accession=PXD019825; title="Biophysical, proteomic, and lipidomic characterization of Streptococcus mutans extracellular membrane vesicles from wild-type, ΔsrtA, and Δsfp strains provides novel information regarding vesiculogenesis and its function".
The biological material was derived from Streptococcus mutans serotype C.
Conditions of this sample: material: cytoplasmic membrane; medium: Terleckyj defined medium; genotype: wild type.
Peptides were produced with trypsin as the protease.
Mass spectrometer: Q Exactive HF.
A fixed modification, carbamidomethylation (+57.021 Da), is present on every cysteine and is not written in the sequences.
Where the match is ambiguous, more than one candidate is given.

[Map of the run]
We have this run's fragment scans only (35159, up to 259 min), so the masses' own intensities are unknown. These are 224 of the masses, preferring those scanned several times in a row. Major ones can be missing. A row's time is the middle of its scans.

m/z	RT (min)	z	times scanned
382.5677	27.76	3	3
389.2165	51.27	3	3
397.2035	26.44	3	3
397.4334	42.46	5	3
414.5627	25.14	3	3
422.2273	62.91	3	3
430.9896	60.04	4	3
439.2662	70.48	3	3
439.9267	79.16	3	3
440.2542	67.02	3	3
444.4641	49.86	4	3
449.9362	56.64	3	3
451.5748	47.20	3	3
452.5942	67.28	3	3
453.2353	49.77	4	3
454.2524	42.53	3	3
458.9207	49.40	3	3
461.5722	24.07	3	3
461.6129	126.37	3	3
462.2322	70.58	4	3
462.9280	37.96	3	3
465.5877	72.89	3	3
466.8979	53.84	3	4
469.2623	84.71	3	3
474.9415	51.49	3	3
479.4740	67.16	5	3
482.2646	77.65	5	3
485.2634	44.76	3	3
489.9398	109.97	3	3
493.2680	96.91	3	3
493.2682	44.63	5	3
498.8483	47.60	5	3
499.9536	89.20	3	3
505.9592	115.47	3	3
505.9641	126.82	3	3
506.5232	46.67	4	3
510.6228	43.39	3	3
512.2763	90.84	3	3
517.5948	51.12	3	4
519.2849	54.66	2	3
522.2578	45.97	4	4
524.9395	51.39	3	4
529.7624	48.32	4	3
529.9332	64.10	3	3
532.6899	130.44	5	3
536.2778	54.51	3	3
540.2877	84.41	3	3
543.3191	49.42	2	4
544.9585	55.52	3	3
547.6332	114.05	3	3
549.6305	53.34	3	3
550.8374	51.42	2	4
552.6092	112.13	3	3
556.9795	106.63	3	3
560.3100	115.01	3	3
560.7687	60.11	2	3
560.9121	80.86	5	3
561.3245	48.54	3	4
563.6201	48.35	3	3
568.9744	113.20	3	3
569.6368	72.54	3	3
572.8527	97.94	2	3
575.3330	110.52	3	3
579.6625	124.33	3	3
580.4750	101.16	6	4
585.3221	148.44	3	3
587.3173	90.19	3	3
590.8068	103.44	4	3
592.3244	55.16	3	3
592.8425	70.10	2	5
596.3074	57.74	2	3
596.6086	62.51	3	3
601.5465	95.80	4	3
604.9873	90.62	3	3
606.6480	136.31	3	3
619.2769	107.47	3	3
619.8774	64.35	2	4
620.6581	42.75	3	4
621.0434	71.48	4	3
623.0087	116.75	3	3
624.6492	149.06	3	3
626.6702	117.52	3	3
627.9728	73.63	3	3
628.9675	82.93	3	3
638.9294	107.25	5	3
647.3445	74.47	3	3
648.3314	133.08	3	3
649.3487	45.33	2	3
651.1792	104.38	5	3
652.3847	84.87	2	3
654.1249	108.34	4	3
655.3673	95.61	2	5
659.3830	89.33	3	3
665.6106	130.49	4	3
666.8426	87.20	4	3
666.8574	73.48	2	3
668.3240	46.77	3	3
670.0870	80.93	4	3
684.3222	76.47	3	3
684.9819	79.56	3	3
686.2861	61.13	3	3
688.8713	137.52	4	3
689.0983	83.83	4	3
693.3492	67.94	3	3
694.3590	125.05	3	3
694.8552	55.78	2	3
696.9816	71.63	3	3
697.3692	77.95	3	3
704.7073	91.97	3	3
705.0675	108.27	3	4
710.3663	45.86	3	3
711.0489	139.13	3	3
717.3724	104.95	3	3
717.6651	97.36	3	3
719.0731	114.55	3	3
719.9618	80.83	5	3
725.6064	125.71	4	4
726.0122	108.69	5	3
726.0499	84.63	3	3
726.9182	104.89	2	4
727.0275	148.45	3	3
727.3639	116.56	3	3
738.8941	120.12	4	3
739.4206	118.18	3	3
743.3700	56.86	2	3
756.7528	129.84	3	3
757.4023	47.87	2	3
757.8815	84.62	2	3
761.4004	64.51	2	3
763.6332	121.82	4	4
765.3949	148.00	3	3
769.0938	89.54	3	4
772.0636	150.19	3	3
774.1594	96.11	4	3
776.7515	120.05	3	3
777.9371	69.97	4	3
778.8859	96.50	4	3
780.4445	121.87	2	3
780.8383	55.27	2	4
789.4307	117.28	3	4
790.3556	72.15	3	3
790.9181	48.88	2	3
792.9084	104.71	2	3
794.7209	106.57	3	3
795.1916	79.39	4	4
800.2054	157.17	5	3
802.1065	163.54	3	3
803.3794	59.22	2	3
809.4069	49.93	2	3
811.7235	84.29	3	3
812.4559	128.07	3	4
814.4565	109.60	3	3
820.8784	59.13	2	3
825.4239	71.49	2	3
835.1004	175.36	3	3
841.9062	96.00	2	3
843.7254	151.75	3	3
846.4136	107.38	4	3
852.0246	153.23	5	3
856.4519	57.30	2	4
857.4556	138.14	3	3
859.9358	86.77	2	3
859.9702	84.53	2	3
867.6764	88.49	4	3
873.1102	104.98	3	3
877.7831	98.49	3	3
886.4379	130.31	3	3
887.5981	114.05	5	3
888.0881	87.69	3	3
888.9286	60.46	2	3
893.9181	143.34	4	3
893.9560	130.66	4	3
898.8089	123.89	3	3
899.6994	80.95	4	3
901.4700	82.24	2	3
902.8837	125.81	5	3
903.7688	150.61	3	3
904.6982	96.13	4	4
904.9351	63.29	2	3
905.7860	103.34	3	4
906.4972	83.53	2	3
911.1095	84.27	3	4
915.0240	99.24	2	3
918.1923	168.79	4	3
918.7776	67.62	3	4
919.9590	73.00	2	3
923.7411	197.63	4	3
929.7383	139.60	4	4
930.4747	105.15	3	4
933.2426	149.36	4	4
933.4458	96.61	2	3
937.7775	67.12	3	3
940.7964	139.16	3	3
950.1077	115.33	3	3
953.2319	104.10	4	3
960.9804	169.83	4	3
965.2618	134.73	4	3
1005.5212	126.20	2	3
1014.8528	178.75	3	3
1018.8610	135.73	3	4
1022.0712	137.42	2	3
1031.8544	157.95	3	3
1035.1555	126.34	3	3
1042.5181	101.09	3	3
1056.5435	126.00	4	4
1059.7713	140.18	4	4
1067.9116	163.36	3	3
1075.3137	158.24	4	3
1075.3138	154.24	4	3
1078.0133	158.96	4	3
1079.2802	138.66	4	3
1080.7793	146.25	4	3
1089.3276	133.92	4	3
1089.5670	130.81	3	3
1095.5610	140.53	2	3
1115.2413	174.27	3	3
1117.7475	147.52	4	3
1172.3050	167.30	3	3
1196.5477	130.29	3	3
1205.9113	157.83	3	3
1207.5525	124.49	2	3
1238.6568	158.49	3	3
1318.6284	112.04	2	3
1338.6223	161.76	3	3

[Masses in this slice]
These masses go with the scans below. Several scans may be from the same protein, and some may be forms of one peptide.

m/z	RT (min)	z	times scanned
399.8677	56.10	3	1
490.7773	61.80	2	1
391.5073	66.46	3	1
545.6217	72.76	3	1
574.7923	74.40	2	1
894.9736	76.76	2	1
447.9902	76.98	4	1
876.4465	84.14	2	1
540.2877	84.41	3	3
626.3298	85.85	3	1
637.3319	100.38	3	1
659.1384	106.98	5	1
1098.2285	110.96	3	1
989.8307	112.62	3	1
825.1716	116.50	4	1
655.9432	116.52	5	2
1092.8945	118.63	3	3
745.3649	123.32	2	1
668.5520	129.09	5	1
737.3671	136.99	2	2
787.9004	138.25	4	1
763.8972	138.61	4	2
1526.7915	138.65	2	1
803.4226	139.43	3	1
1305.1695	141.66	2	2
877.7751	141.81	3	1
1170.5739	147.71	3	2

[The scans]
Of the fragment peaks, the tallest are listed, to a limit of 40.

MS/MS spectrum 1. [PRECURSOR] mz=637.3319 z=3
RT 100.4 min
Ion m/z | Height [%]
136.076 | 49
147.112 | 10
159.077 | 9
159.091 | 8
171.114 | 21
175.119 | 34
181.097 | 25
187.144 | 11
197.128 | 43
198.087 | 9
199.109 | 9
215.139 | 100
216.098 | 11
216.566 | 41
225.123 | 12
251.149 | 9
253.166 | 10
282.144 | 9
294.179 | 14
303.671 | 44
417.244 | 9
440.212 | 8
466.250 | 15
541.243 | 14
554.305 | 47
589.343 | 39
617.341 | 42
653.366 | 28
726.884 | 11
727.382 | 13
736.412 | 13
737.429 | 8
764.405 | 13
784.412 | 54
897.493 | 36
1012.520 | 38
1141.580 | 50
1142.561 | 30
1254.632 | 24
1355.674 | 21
Candidate sequences: {"EIGGTPTLEDIMVHIER": "good"}
Protein: ABC transporter ATP-binding protein (IGS65_004385, A0AAX1K4S6)
Fragment matches: GT internal at 159.08 | IG internal at 171.11 | y1 at 175.12 | TP-H2O internal at 181.10 | GGT-H2O internal at 198.09 | TP internal at 199.11 | a2 at 215.14 | GGT internal at 216.10 | b2-H2O at 225.12 | HI internal at 251.15 | b3-H2O at 282.14 | y3 at 417.24 | b5-H2O at 440.21 | y4 at 554.31 | y5 at 653.37 | y12^2 at 726.88 | y12^2 iso1 at 727.38 | y6 at 784.41 | y7 at 897.49 | y8 at 1012.52 | y9 at 1141.58 | y10 at 1254.63 | y11 at 1355.67

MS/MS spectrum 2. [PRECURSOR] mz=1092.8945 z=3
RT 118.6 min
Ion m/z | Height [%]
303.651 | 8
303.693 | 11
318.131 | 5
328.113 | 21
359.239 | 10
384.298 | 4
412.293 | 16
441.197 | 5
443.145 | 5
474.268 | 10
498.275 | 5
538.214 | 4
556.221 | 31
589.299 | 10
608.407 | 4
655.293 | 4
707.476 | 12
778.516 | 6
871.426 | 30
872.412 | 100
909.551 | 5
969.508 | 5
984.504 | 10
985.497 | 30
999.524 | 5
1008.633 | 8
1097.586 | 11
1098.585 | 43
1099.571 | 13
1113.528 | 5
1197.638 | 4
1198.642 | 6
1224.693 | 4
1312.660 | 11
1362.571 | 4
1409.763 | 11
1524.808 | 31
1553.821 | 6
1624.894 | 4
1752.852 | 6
Candidate sequences: {"KLGIPVVAMVDTNADPDDIDVIIPAN[Deamidated]DDAIR": "good"}
Protein: Small ribosomal subunit protein uS2 (rpsB, Q8DS11)
Fragment matches: DPD internal at 328.11 | y3 at 359.24 | a4 at 384.30 | b4 at 412.29 | PDDI internal at 441.20 | y4 at 474.27 | PVVAM internal at 498.28 | PDDID internal at 556.22 | y5 at 589.30 | b6 at 608.41 | PDDIDV internal at 655.29 | b7 at 707.48 | b8 at 778.52 | y8 at 872.41 | b9 at 909.55 | y9 at 985.50 | b10 at 1008.63 | y10 at 1098.59 | y11 at 1197.64 | b12 at 1224.69 | y12 at 1312.66 | b14 at 1409.76 | b15 at 1524.81 | y16 at 1752.85

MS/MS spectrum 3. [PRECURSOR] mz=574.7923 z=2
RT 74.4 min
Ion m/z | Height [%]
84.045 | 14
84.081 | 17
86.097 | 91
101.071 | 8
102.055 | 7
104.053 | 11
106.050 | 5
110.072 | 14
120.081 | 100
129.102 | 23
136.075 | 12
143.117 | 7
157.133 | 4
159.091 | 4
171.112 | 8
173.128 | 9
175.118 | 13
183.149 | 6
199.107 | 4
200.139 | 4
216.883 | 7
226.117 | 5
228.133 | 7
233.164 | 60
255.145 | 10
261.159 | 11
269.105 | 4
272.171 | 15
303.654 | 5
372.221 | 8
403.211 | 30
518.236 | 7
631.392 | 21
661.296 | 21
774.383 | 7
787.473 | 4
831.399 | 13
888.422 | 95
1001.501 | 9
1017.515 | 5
Candidate sequences: {"FLGGIE[Methyl]DMPR": "good"}
Protein: Small ribosomal subunit protein uS2 (rpsB, Q8DS11)
Fragment matches: imm L/I at 86.10 | imm M at 104.05 | imm F at 120.08 | LG-CO internal at 143.12 | LG internal at 171.11 | y1 at 175.12 | LGG internal at 228.13 | a2 at 233.16 | y2-NH3 at 255.15 | b2 at 261.16 | y2 at 272.17 | y3 at 403.21 | y4 at 518.24 | y5 at 661.30 | y6 at 774.38 | y7 at 831.40 | y8 at 888.42 | y9 at 1001.50

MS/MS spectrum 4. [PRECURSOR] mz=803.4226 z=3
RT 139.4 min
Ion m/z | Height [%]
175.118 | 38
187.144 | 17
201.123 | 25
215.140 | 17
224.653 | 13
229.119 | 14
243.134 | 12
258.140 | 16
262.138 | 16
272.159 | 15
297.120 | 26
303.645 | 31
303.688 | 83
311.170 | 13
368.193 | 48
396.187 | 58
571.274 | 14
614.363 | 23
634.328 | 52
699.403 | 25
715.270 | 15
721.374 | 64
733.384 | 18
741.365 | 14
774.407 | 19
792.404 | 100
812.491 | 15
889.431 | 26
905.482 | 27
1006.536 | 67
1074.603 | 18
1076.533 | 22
Candidate sequences: {"TGIYAQVIDDVAGVTLASASTLDK": "good"}
Protein: Large ribosomal subunit protein uL18 (rplR, Q8DS29)
Fragment matches: VT internal at 201.12 | ID internal at 229.12 | y2 at 262.14 | b3 at 272.16 | y7 at 721.37 | b7 at 733.38 | y8 at 792.40 | y9 at 905.48 | y10 at 1006.54 | b10 at 1076.53

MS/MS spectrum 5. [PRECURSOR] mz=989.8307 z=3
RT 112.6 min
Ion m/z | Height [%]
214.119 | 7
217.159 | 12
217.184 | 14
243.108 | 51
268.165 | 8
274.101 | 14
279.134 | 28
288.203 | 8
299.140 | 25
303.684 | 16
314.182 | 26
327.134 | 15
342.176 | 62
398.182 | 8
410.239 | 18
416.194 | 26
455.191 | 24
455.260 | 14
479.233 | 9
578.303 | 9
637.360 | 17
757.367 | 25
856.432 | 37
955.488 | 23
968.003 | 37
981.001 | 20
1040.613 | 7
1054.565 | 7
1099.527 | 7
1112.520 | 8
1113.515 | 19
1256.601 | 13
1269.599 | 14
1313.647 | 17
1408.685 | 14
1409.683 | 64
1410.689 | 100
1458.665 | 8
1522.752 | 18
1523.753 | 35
Candidate sequences: no peptide assigned

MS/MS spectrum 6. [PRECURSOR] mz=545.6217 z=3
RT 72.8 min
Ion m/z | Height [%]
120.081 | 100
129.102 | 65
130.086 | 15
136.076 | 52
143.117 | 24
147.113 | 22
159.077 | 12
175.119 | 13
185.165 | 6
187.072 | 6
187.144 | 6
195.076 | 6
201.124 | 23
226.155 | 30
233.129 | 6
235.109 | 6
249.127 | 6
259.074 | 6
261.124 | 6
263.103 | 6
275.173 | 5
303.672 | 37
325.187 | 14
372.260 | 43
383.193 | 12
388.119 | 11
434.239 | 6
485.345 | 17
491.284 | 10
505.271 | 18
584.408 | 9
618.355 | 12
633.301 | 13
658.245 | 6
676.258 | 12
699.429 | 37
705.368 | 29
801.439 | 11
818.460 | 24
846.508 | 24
Candidate sequences: {"QM[Oxidation]EVDGIFDVLPKK": "firm"}
Protein: Small ribosomal subunit protein uS2 (rpsB, Q8DS11)
Fragment matches: imm F at 120.08 | y1-H2O at 129.10 | y1-NH3 at 130.09 | y1 at 147.11 | b2-NH3 at 259.07 | y3 at 372.26 | b3-NH3 at 388.12 | y4 at 485.35 | y5 at 584.41 | b6-H2O at 658.25 | b6 at 676.26 | y7 at 846.51

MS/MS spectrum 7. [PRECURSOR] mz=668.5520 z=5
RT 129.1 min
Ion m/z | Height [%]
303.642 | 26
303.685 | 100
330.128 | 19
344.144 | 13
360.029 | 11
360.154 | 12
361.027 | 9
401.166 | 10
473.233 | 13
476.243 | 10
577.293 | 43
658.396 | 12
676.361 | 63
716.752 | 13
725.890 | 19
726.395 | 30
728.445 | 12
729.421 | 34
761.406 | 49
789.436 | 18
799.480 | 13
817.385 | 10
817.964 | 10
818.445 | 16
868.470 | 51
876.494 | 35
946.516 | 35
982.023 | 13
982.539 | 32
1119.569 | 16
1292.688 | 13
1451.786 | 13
Candidate sequences: {"SNTGIYAQVIDDVAGVTLASASTLDKEVSKGTK": "good"}
Protein: Large ribosomal subunit protein uL18 (rplR, Q8DS29)
Fragment matches: DDV internal at 330.13 | IDD internal at 344.14 | b4 at 360.15 | DDVA internal at 401.17 | b5 at 473.23 | y14^2 at 725.89 | y22^3 at 726.40 | y15^2 at 761.41 | b8-H2O at 817.39 | y16^2 at 817.96 | y17^2 at 868.47 | y19^2 at 946.52 | y20^2 at 982.02 | y12 at 1292.69

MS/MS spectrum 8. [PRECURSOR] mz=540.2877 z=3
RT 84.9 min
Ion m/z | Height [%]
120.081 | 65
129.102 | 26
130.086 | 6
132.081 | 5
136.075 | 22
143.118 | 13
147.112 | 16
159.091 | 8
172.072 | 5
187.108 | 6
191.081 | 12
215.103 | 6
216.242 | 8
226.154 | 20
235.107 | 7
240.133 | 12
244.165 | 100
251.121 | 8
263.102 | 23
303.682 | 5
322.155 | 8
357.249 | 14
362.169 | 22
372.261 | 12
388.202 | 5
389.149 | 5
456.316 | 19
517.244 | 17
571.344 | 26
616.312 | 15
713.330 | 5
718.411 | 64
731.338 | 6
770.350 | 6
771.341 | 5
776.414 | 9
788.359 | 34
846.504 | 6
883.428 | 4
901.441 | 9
Compared with scan 6, this peptide measures about 16.00 Da lighter. Shared peaks include that scan's y1, y3 and y7.
Candidate sequences: {"QMEVDGIFDVLPKK": "fair", "QMEVDGIFDVLKPK": "speculative"}
The peaks leave doubt about the order of one residue pair.
Protein: Small ribosomal subunit protein uS2 (rpsB, Q8DS11), if the peptide is right
Fragment matches, taking the likeliest candidate: imm F at 120.08 | y1-H2O at 129.10 | y1-NH3 at 130.09 | y1 at 147.11 | y3 at 372.26 | b3 at 389.15 | y7 at 846.50

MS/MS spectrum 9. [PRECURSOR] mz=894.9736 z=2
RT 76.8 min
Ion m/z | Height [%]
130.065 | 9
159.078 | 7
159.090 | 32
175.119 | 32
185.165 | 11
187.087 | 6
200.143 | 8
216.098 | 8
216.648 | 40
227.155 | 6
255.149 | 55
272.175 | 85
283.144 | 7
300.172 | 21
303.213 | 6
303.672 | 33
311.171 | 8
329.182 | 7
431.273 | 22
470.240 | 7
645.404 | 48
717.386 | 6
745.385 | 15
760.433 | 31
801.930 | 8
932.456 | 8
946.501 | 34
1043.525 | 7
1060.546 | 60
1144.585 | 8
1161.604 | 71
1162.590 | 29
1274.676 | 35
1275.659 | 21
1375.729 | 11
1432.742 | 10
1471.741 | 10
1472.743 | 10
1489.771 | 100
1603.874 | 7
Candidate sequences: {"WLGGTLTNWDTIQKR": "firm"}
Protein: Small ribosomal subunit protein uS2 (rpsB, Q8DS11)
Fragment matches: imm W at 159.09 | y1 at 175.12 | TN internal at 216.10 | a2 at 272.18 | b2 at 300.17 | y2 at 303.21 | LTN-H2O internal at 311.17 | LTN internal at 329.18 | y3 at 431.27 | y5 at 645.40 | y13^2 at 745.39 | y6 at 760.43 | y14^2 at 801.93 | y7 at 946.50 | y8-NH3 at 1043.53 | y8 at 1060.55 | y9-NH3 at 1144.59 | y9 at 1161.60 | y10 at 1274.68 | y11 at 1375.73 | y12 at 1432.74 | y13-H2O at 1471.74 | y13-NH3 at 1472.74 | y13 at 1489.77

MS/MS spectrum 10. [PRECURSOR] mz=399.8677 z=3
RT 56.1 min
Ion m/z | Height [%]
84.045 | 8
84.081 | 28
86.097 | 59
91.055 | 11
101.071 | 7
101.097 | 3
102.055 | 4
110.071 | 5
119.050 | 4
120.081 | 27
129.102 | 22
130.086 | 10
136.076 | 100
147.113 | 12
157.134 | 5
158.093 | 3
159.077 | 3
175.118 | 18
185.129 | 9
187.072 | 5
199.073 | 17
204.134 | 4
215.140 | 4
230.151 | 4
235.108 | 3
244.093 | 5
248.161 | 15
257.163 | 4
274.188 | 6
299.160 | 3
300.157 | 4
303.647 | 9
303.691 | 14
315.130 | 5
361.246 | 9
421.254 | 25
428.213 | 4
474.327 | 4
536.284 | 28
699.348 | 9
Candidate sequences: {"LADQAYDFVR": "firm"}
Protein: Small ribosomal subunit protein uS2 (rpsB, Q8DS11)
Fragment matches: imm Q-NH3 at 84.05 | imm L/I at 86.10 | imm Q at 101.07 | imm F at 120.08 | imm Y at 136.08 | a2 at 157.13 | y1-NH3 at 158.09 | AD-CO internal at 159.08 | y1 at 175.12 | b2 at 185.13 | AD internal at 187.07 | AY internal at 235.11 | DQ internal at 244.09 | y2-NH3 at 257.16 | y2 at 274.19 | b3 at 300.16 | ADQ internal at 315.13 | y3 at 421.25 | b4 at 428.21 | y4 at 536.28 | y5 at 699.35

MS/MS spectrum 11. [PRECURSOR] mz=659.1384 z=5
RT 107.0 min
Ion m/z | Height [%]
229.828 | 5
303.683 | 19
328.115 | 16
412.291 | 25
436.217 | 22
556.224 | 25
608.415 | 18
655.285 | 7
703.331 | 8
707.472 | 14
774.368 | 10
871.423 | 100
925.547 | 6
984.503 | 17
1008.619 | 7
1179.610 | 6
Against scan 2, the neutral mass is about 14.99 Da heavier. Shared peaks include scan 2's b4, b6 and b7.
Candidate sequences: {"KLGIPVVAM[Oxidation]VDTNADPDDIDVIIPANDDAIR": "good"}
Protein: Small ribosomal subunit protein uS2 (rpsB, Q8DS11)
Fragment matches: b4 at 412.29 | y8^2 at 436.22 | PDDID internal at 556.22 | b6 at 608.42 | PDDIDV internal at 655.29 | y6 at 703.33 | b7 at 707.47 | y7 at 774.37 | y8 at 871.42 | b9 at 925.55 | y9 at 984.50 | y11-NH3 at 1179.61

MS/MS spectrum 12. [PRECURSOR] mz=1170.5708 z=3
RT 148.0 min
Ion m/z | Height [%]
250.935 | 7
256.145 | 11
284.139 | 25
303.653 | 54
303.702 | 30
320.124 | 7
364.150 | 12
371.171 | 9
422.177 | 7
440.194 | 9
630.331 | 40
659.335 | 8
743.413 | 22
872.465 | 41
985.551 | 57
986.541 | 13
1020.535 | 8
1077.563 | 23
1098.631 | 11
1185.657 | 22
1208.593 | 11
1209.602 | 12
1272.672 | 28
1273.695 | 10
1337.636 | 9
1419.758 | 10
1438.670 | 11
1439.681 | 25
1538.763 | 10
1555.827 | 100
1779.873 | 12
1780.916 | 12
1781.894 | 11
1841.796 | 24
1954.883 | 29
Candidate sequences: {"SFEFYNDANVEHFIQIPWSSIIEIGANVNR": "good"}
Protein: DUF956 family protein (IGS65_009070, A0AAX1K232)
Fragment matches: PW-CO internal at 256.15 | PW internal at 284.14 | b3 at 364.15 | PWS internal at 371.17 | y6 at 630.33 | y7 at 743.41 | y8 at 872.47 | y9 at 985.55 | y18-NH3^2 at 1020.54 | y10 at 1098.63 | y11 at 1185.66 | y12 at 1272.67 | y14 at 1555.83 | b15 at 1841.80 | b16 at 1954.88

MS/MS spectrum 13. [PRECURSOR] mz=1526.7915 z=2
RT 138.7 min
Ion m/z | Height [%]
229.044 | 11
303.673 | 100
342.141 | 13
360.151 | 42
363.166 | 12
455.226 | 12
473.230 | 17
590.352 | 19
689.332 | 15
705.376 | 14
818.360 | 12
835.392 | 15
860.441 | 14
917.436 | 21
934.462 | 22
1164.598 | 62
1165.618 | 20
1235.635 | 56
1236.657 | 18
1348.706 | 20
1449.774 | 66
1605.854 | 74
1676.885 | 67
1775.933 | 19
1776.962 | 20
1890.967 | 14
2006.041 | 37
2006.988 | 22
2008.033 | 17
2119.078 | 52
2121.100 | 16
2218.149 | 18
Candidate sequences: {"SNTGIYAQVIDDVAGVTLASASTLDKEVSK": "good"}
Protein: Large ribosomal subunit protein uL18 (rplR, Q8DS29)
Fragment matches: b4-H2O at 342.14 | b4 at 360.15 | b5-H2O at 455.23 | b5 at 473.23 | y5 at 590.35 | b7-H2O at 689.33 | y6 at 705.38 | b8-NH3 at 818.36 | b8 at 835.39 | b9-NH3 at 917.44 | b9 at 934.46 | y11 at 1164.60 | y12 at 1235.64 | y13 at 1348.71 | y14 at 1449.77 | y16 at 1605.85 | y17 at 1676.89 | y18 at 1775.93 | y19 at 1890.97 | y20 at 2006.04 | y21 at 2119.08 | y22 at 2218.15

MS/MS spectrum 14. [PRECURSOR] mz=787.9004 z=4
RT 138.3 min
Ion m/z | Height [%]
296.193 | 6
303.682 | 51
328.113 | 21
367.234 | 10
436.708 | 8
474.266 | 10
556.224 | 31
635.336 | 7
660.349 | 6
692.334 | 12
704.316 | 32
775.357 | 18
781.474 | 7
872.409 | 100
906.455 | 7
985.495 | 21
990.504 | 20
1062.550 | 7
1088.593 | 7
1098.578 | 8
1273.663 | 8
Against scan 2, the neutral mass is about 128.09 Da lighter. The peaks in common include that scan's y4, y8, y9 and y10.
Candidate sequences: {"LGIPVVAMVDTNADPDDIDVIIPAN[Deamidated]DDAIR": "tentative"}
Protein: Small ribosomal subunit protein uS2 (rpsB, Q8DS11), if the peptide is right
Fragment matches: DPD internal at 328.11 | GIPV internal at 367.23 | y8^2 at 436.71 | y4 at 474.27 | PDDID internal at 556.22 | y6 at 704.32 | y7 at 775.36 | y8 at 872.41 | y9 at 985.50 | y10 at 1098.58

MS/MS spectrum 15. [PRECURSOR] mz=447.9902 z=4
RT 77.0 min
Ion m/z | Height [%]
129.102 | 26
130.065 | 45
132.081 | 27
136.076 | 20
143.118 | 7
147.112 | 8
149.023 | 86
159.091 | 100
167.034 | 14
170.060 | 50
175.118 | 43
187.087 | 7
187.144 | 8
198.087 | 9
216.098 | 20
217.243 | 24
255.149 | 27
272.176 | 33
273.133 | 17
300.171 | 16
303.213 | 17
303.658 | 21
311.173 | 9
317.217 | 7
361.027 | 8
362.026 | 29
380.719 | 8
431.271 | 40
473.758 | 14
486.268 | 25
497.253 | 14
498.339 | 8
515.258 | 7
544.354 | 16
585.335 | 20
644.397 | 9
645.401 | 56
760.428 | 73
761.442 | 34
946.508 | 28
The same neutral mass as scan 9, in a different charge state and at about the same time. The peaks in common include scan 9's b2, y1, y2, y3, y5, y6 and y7.
Candidate sequences: {"WLGGTLTNWDTIQKR": "firm"}
Protein: Small ribosomal subunit protein uS2 (rpsB, Q8DS11)
Fragment matches: imm W at 159.09 | y1 at 175.12 | TN-H2O internal at 198.09 | TN internal at 216.10 | a2 at 272.18 | b2 at 300.17 | y2 at 303.21 | y6^2 at 380.72 | y3 at 431.27 | y7^2 at 473.76 | b5-H2O at 497.25 | b5 at 515.26 | y4 at 544.35 | y5 at 645.40 | y6 at 760.43 | y7 at 946.51

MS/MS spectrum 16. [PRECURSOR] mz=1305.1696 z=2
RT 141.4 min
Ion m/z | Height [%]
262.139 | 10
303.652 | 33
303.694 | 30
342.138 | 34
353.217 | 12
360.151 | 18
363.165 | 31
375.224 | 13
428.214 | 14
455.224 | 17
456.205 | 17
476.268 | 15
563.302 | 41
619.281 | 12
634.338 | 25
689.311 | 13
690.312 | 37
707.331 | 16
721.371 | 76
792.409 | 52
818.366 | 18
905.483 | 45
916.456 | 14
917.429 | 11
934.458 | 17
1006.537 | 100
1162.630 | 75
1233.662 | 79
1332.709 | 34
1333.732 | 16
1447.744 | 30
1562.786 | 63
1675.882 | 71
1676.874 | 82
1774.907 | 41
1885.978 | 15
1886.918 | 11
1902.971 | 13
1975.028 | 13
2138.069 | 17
Against scan 4, this peptide measures about 201.08 Da heavier. The peaks in common include scan 4's y2, y7, y8, y9 and y10. Shifted by that mass: scan 4's b7 to 934.46 (b9 here).
Candidate sequences: {"SNTGIYAQVIDDVAGVTLASASTLDK": "firm"}
Protein: Large ribosomal subunit protein uL18 (rplR, Q8DS29)
Fragment matches: y2 at 262.14 | b4-H2O at 342.14 | b4 at 360.15 | YAQ internal at 363.17 | y3 at 375.22 | b5-H2O at 455.22 | b5-NH3 at 456.21 | y4 at 476.27 | y5 at 563.30 | y6 at 634.34 | b7-NH3 at 690.31 | b7 at 707.33 | y7 at 721.37 | y8 at 792.41 | b8-NH3 at 818.37 | y9 at 905.48 | b9-H2O at 916.46 | b9-NH3 at 917.43 | b9 at 934.46 | y10 at 1006.54 | y12 at 1162.63 | y13 at 1233.66 | y15 at 1447.74 | y16 at 1562.79 | y17 at 1675.88 | y17 iso1 at 1676.87 | y19-NH3 at 1885.98 | y19 at 1902.97

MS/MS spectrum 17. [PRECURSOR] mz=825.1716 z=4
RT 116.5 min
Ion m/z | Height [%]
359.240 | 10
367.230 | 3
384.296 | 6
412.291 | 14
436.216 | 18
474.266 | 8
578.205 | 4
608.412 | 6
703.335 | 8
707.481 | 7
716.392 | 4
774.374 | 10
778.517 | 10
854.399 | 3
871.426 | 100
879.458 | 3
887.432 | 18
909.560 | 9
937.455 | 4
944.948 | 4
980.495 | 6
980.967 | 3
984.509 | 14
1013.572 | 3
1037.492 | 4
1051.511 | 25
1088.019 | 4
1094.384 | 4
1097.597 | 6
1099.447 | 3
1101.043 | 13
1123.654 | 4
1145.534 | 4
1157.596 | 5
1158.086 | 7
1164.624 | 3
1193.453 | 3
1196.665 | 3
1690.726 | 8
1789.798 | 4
Compared with scan 11, this peptide measures about 6.00 Da heavier. Shared peaks include scan 11's b4, b6, b7, y6, y7, y8, y8^2 and y9.
Candidate sequences: {"KLGIPVVAMVDTNADPDDIDVIIPANDDAIR, carrying a sodium ion in place of a proton (+21.982 Da) at an undetermined site": "good"}
Protein: Small ribosomal subunit protein uS2 (rpsB, Q8DS11)
Fragment matches: y3 at 359.24 | a4 at 384.30 | b4 at 412.29 | y8^2 at 436.22 | y4 at 474.27 | b6 at 608.41 | y6 at 703.34 | b7 at 707.48 | y7 at 774.37 | b8 at 778.52 | y8-NH3 at 854.40 | y8 at 871.43 | b9 at 909.56 | b18^2 at 937.46 | y17^2 at 944.95 | y9 at 984.51 | y19^2 at 1037.49 | b20^2 at 1051.51 | y20^2 at 1088.02 | y10 at 1097.60 | b21^2 at 1101.04 | b11 at 1123.65 | y21^2 at 1145.53 | b22^2 at 1157.60 | y11 at 1196.67

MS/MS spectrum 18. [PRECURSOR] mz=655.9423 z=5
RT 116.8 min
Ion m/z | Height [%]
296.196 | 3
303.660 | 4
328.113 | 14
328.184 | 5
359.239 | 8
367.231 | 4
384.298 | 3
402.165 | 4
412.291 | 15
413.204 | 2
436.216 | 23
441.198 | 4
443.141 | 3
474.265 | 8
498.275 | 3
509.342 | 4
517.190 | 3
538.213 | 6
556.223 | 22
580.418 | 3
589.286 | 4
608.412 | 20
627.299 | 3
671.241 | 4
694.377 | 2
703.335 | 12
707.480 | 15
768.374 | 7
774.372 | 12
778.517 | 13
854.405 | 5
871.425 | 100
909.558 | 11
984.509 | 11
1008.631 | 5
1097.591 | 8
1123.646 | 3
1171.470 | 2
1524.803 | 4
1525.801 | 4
Relative to scan 2, the neutral mass is about 0.99 Da lighter. The peaks in common include that scan's b6, b7, b8, b9, b10, b15, y3 and y4. Moved by the same mass: scan 2's y8 to 871.43, y9 to 984.51, y10 to 1097.59.
Candidate sequences: {"KLGIPVVAMVDTNADPDDIDVIIPANDDAIR": "firm"}
Protein: Small ribosomal subunit protein uS2 (rpsB, Q8DS11)
Fragment matches: b6-NH3^2 at 296.20 | DPD internal at 328.11 | IDV internal at 328.18 | y3 at 359.24 | GIPV internal at 367.23 | a4 at 384.30 | b4 at 412.29 | y8^2 at 436.22 | PDDI internal at 441.20 | DPDD internal at 443.14 | y4 at 474.27 | PVVAM internal at 498.28 | b5 at 509.34 | PDDID internal at 556.22 | a6 at 580.42 | b6 at 608.41 | y6 at 703.34 | b7 at 707.48 | y7 at 774.37 | b8 at 778.52 | y8-NH3 at 854.41 | y8 at 871.43 | b9 at 909.56 | y9 at 984.51 | b10 at 1008.63 | y10 at 1097.59 | b11 at 1123.65 | b15 at 1524.80 | b15 iso1 at 1525.80

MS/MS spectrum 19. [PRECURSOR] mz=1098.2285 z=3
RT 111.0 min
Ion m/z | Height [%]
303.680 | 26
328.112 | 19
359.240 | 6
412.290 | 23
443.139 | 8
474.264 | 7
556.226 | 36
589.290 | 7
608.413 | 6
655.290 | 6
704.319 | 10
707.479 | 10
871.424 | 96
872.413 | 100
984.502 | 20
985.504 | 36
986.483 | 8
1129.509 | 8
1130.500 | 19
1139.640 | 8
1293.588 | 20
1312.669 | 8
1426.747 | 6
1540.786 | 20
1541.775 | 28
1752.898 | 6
Relative to scan 11, this peptide measures about 1.01 Da heavier. The peaks in common include scan 11's b4, b6 and b7. Moved by the same mass: that scan's y8 to 872.41, y9 to 985.50.
Candidate sequences: {"KLGIPVVAM[Oxidation]VDTNADPDDIDVIIPAN[Deamidated]DDAIR": "fair", "KLGIPVVAM[Oxidation]VDTN[Deamidated]ADPDDIDVIIPANDDAIR": "speculative"}
The peaks do not settle the modification site.
Protein: Small ribosomal subunit protein uS2 (rpsB, Q8DS11)
Fragment matches, taking the likeliest candidate: DPD internal at 328.11 | y3 at 359.24 | b4 at 412.29 | DPDD internal at 443.14 | y4 at 474.26 | PDDID internal at 556.23 | y5 at 589.29 | b6 at 608.41 | PDDIDV internal at 655.29 | y6 at 704.32 | b7 at 707.48 | y8 at 872.41 | y9 at 985.50 | b11 at 1139.64 | y24^2 at 1293.59 | y12 at 1312.67 | b15 at 1540.79 | b17 at 1752.90

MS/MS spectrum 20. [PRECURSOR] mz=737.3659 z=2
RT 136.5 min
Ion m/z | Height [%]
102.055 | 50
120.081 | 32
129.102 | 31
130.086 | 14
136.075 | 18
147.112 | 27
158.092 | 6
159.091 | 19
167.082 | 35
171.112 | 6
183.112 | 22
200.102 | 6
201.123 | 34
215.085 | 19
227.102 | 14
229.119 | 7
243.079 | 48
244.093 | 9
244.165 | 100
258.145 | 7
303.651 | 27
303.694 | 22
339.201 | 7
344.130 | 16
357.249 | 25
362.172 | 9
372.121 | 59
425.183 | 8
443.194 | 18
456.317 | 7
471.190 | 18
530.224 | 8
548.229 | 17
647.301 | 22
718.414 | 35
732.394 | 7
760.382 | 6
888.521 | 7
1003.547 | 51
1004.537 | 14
Candidate sequences: {"[Gln->pyro-Glu]-QMEVDGIFDVLPK": "firm"}
Protein: Small ribosomal subunit protein uS2 (rpsB, Q8DS11)
Fragment matches: imm E at 102.06 | imm F at 120.08 | y1-H2O at 129.10 | y1-NH3 at 130.09 | y1 at 147.11 | GI internal at 171.11 | EV-CO internal at 201.12 | a2 at 215.09 | EV internal at 229.12 | b2 at 243.08 | y2 at 244.17 | a3 at 344.13 | y3 at 357.25 | FDV internal at 362.17 | b3 at 372.12 | a4 at 443.19 | y4 at 456.32 | b4 at 471.19 | y6 at 718.41 | y8 at 888.52 | y9 at 1003.55

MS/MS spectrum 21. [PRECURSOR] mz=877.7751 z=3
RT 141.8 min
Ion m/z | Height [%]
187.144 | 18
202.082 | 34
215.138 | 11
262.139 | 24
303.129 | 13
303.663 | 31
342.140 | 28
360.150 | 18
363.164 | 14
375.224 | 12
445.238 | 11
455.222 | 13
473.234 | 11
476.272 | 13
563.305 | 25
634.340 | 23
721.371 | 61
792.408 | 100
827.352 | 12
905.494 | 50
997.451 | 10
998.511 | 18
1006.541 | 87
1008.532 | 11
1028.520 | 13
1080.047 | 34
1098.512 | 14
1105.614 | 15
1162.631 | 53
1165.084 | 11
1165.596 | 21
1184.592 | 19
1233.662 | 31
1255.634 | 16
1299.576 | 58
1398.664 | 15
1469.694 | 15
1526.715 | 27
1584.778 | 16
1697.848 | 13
Relative to scan 16, this peptide measures about 21.98 Da heavier. The peaks in common include scan 16's y5, y6, y7, y8, y9, y10, y12 and y13. Shifted by that mass: scan 16's y16 to 1584.78, y17 to 1697.85.
Candidate sequences: {"SNTGIYAQVIDDVAGVTLASASTLDK plus a sodium ion in place of a proton (+21.982 Da), site not determined": "good"}
Protein: Large ribosomal subunit protein uL18 (rplR, Q8DS29)
Fragment matches: TL-CO internal at 187.14 | b2 at 202.08 | TL internal at 215.14 | y2 at 262.14 | b3 at 303.13 | b4-H2O at 342.14 | b4 at 360.15 | YAQ internal at 363.16 | y3 at 375.22 | a5 at 445.24 | b5-H2O at 455.22 | b5 at 473.23 | y4 at 476.27 | y5 at 563.31 | y6 at 634.34 | y7 at 721.37 | y8 at 792.41 | y9 at 905.49 | y20^2 at 998.51 | y10 at 1006.54 | y21^2 at 1080.05 | y11 at 1105.61 | y12 at 1162.63 | y23^2 at 1165.08 | y23^2 iso1 at 1165.60 | y13 at 1233.66 | b12 at 1299.58 | b13 at 1398.66 | b14 at 1469.69 | b15 at 1526.72 | y16 at 1584.78 | y17 at 1697.85

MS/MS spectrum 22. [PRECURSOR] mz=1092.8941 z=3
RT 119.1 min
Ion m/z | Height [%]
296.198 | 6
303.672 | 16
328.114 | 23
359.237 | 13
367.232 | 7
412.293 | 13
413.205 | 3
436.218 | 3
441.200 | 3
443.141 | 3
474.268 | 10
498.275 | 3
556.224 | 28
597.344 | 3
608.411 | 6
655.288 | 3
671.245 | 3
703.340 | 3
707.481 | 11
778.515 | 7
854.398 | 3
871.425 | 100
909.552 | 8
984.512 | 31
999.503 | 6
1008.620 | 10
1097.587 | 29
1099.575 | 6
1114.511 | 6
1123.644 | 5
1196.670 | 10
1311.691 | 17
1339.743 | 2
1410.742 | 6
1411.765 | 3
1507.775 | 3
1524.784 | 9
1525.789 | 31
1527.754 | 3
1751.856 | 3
The same precursor as scan 2. A modification may sit on another residue here, which would move the fragments between the two sites. Recurring here: that scan's b4, b6, b7, b8, b9, b10, y3 and y4.
Candidate sequences: {"KLGIPVVAMVDTN[Deamidated]ADPDDIDVIIPANDDAIR": "good"}
Protein: Small ribosomal subunit protein uS2 (rpsB, Q8DS11)
Fragment matches: b6-NH3^2 at 296.20 | DPD internal at 328.11 | y3 at 359.24 | GIPV internal at 367.23 | b4 at 412.29 | y8^2 at 436.22 | PDDI internal at 441.20 | DPDD internal at 443.14 | y4 at 474.27 | PVVAM internal at 498.28 | PDDID internal at 556.22 | PVVAMV internal at 597.34 | b6 at 608.41 | PDDIDV internal at 655.29 | y6 at 703.34 | b7 at 707.48 | b8 at 778.52 | y8-NH3 at 854.40 | y8 at 871.43 | b9 at 909.55 | y9 at 984.51 | b10 at 1008.62 | y10 at 1097.59 | b11 at 1123.64 | y11 at 1196.67 | y12 at 1311.69 | b13 at 1339.74 | b14 at 1410.74 | b15-H2O at 1507.78 | b15 at 1525.79 | y16 at 1751.86

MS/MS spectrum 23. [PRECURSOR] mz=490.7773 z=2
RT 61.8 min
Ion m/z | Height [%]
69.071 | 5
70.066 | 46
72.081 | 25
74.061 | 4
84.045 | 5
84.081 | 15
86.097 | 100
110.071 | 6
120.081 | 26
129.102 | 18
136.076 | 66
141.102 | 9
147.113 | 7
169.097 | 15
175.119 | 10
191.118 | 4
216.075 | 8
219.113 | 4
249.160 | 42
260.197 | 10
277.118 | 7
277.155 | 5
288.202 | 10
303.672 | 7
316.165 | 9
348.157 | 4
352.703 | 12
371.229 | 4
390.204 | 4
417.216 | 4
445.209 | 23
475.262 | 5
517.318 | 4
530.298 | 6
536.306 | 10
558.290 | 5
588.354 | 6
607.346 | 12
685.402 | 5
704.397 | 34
Candidate sequences: {"IYPAFELK": "firm"}
Protein: ABC transporter ATP-binding protein (IGS65_004385, A0AAX1K4S6)
Fragment matches: imm P at 70.07 | imm E-H2O at 84.05 | imm K-NH3 at 84.08 | imm L/I at 86.10 | imm F at 120.08 | y1-H2O at 129.10 | imm Y at 136.08 | PA-CO internal at 141.10 | y1 at 147.11 | PA internal at 169.10 | AF-CO internal at 191.12 | AF internal at 219.11 | a2 at 249.16 | y2 at 260.20 | FE internal at 277.12 | b2 at 277.16 | PAF internal at 316.17 | AFE internal at 348.16 | y6^2 at 352.70 | y3-H2O at 371.23 | FEL internal at 390.20 | PAFE internal at 445.21 | y4 at 536.31 | PAFEL internal at 558.29 | y5 at 607.35 | y6 at 704.40

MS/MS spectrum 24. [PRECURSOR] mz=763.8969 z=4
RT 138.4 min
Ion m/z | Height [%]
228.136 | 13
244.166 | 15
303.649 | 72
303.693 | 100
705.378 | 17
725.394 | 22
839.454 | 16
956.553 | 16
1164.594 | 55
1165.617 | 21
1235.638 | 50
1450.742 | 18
The same neutral mass as scan 13, at another charge and at about the same time. The peaks in common include that scan's y6, y11 and y12.
Candidate sequences: {"SNTGIYAQVIDDVAGVTLASASTLDKEVSK": "tentative"}
Protein: Large ribosomal subunit protein uL18 (rplR, Q8DS29), if the peptide is right
Fragment matches: VAG internal at 228.14 | y6 at 705.38 | y14^2 at 725.39 | y11 at 1164.59 | y12 at 1235.64

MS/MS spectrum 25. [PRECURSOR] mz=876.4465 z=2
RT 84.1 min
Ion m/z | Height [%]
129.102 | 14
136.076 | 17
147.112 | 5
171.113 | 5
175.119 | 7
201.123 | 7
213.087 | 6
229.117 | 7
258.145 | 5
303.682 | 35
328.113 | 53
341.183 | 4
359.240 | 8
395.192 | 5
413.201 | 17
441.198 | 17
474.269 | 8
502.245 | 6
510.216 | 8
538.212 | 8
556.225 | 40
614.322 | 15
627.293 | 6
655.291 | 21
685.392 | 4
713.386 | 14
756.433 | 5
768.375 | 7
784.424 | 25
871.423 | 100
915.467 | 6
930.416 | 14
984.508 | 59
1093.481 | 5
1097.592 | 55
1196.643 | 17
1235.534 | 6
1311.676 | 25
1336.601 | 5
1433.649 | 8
Compared with scan 18, this peptide measures about 1523.80 Da lighter. Recurring here: scan 18's y3, y4, y8, y9 and y10.
Candidate sequences: {"PDDIDVIIPANDDAIR": "firm"}
Protein: Small ribosomal subunit protein uS2 (rpsB, Q8DS11)
Fragment matches: y1 at 175.12 | DI-CO internal at 201.12 | b2 at 213.09 | DI internal at 229.12 | b3 at 328.11 | y3 at 359.24 | a4 at 413.20 | b4 at 441.20 | y4 at 474.27 | b5-H2O at 538.21 | b5 at 556.23 | a6 at 627.29 | b6 at 655.29 | b7 at 768.38 | y8 at 871.42 | y9 at 984.51 | y10 at 1097.59 | y12 at 1311.68

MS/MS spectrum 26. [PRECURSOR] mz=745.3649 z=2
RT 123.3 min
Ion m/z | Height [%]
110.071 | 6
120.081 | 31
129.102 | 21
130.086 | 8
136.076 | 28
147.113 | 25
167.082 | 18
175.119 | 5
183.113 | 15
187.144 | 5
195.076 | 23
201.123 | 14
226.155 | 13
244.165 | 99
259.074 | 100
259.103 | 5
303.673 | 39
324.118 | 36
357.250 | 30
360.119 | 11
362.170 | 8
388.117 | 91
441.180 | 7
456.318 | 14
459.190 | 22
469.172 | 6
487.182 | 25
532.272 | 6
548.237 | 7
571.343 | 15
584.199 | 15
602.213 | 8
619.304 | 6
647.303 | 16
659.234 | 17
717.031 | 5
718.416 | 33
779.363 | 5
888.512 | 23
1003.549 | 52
Against scan 20, the neutral mass is about 16.00 Da heavier. Shared peaks include that scan's y1, y2, y3, y4, y6, y8 and y9. Moved by the same mass: scan 20's b2 to 259.07, b3 to 388.12, b4 to 487.18.
Candidate sequences: {"[Gln->pyro-Glu]-QM[Oxidation]EVDGIFDVLPK": "firm"}
Protein: Small ribosomal subunit protein uS2 (rpsB, Q8DS11)
Fragment matches: imm F at 120.08 | y1-H2O at 129.10 | y1-NH3 at 130.09 | y1 at 147.11 | b2-CH4SO at 195.08 | y2-H2O at 226.16 | y2 at 244.17 | b2 at 259.07 | b3-CH4SO at 324.12 | y3 at 357.25 | a3 at 360.12 | FDV internal at 362.17 | b3 at 388.12 | y4 at 456.32 | a4 at 459.19 | b4-H2O at 469.17 | b4 at 487.18 | y5 at 571.34 | b5-H2O at 584.20 | b5 at 602.21 | b6 at 659.23 | y6 at 718.42 | y8 at 888.51 | y9 at 1003.55

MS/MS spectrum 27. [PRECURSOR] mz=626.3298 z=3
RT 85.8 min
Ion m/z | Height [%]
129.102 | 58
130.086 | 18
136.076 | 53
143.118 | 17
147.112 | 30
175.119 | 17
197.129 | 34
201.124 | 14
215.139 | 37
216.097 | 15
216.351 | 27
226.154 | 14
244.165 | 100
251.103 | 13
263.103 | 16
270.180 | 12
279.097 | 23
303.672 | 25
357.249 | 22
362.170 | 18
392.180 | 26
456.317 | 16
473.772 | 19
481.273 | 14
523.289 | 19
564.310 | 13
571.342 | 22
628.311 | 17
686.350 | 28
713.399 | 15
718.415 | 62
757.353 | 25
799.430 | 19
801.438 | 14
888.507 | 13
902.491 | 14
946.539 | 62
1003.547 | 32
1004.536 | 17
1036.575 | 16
Compared with scan 26, this peptide measures about 387.25 Da heavier. Shared peaks include that scan's y1, y2, y3, y4, y5, y6, y8 and y9.
Candidate sequences: {"EIKQM[Oxidation]EVDGIFDVLPK": "firm"}
Protein: Small ribosomal subunit protein uS2 (rpsB, Q8DS11)
Fragment matches: y1-H2O at 129.10 | y1-NH3 at 130.09 | y1 at 147.11 | a2 at 215.14 | y2-H2O at 226.15 | y2 at 244.17 | y3 at 357.25 | FDV internal at 362.17 | y4 at 456.32 | b4-H2O at 481.27 | y5 at 571.34 | b5-H2O at 628.31 | y6 at 718.42 | b6-H2O at 757.35 | y8 at 888.51 | y9 at 1003.55

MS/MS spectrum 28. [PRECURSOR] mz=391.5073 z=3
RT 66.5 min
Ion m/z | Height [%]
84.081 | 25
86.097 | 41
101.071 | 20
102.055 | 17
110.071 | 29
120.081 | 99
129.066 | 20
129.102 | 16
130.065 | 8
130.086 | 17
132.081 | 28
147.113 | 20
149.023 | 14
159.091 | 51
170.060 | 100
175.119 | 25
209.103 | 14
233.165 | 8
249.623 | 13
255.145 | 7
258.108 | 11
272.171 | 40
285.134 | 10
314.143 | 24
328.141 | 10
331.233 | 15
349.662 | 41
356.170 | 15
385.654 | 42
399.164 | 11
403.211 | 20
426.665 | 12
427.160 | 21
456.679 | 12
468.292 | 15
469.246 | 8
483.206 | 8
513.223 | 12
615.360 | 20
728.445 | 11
Relative to scan 3, this peptide measures about 23.93 Da heavier. The peaks in common include that scan's y1, y2 and y3.
Candidate sequences: {"FLGGIEDMPR + a calcium ion in place of two protons (+37.947 Da) (site open)": "good"}
Protein: Small ribosomal subunit protein uS2 (rpsB, Q8DS11)
Fragment matches: imm L/I at 86.10 | imm F at 120.08 | y1 at 175.12 | a2 at 233.17 | y2-NH3 at 255.15 | y2 at 272.17 | y3 at 403.21 | y8^2 at 456.68 | y9^2 at 513.22

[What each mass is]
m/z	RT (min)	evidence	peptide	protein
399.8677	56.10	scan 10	LADQAYDFVR	rpsB
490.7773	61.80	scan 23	IYPAFELK	ABC transporter ATP-binding protein (A0AAX1K4S6)
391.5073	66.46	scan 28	FLGGIEDMPR with a calcium ion in place of two protons (+37.947 Da) (unlocalised)	rpsB
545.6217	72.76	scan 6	QM[Oxidation]EVDGIFDVLPKK	rpsB
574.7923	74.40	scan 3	FLGGIE[Methyl]DMPR	rpsB
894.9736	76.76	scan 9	WLGGTLTNWDTIQKR	rpsB
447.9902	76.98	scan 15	WLGGTLTNWDTIQKR	rpsB
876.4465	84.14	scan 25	PDDIDVIIPANDDAIR	rpsB
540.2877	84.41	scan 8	QMEVDGIFDVLPKK (uncertain)	rpsB, if the peptide is right
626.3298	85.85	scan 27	EIKQM[Oxidation]EVDGIFDVLPK	rpsB
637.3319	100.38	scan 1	EIGGTPTLEDIMVHIER	ABC transporter ATP-binding protein (A0AAX1K4S6)
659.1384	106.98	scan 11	KLGIPVVAM[Oxidation]VDTNADPDDIDVIIPANDDAIR	rpsB
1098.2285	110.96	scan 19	KLGIPVVAM[Oxidation]VDTNADPDDIDVIIPAN[Deamidated]DDAIR (site uncertain)	rpsB
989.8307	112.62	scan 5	unassigned	-
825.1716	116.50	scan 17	KLGIPVVAMVDTNADPDDIDVIIPANDDAIR with a sodium ion in place of a proton (+21.982 Da) (unlocalised)	rpsB
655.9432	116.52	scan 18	KLGIPVVAMVDTNADPDDIDVIIPANDDAIR	rpsB
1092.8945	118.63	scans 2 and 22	KLGIPVVAMVDTN[Deamidated]ADPDDIDVIIPANDDAIR	rpsB
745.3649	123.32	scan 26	[Gln->pyro-Glu]-QM[Oxidation]EVDGIFDVLPK	rpsB
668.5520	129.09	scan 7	SNTGIYAQVIDDVAGVTLASASTLDKEVSKGTK	rplR
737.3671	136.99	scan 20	[Gln->pyro-Glu]-QMEVDGIFDVLPK	rpsB
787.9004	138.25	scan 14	LGIPVVAMVDTNADPDDIDVIIPAN[Deamidated]DDAIR (uncertain)	rpsB, if the peptide is right
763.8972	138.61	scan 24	SNTGIYAQVIDDVAGVTLASASTLDKEVSK (uncertain)	rplR, if the peptide is right
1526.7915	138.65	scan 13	SNTGIYAQVIDDVAGVTLASASTLDKEVSK	rplR
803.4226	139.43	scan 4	TGIYAQVIDDVAGVTLASASTLDK	rplR
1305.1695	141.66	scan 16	SNTGIYAQVIDDVAGVTLASASTLDK	rplR
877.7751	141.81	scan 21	SNTGIYAQVIDDVAGVTLASASTLDK with a sodium ion in place of a proton (+21.982 Da); the site is not settled	rplR
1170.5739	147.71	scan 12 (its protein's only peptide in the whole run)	SFEFYNDANVEHFIQIPWSSIIEIGANVNR	DUF956 family protein (A0AAX1K232) (rests on one peptide)

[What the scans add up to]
- Scans 1 and 23: 2 peptides of ABC transporter ATP-binding protein (IGS65_004385, A0AAX1K4S6). These scans cover residues 13-20 and 223-239 of its 244 residues.
- Scans 2, 3, 6, 9, 10, 11, 15, 17, 18, 19, 20, 22, 25, 26, 27 and 28: 8 peptides of Small ribosomal subunit protein uS2 (rpsB, Q8DS11). These scans cover residues 49-58, 96-110, 116-132, 147-156 and 178-208 of its 261 residues. Scans 8 and 14 may belong here too.
- Scans 4, 7, 13, 16 and 21: 4 peptides of Large ribosomal subunit protein uL18 (rplR, Q8DS29). These scans cover residues 36-68 of its 118 residues. Scan 24 may belong here too.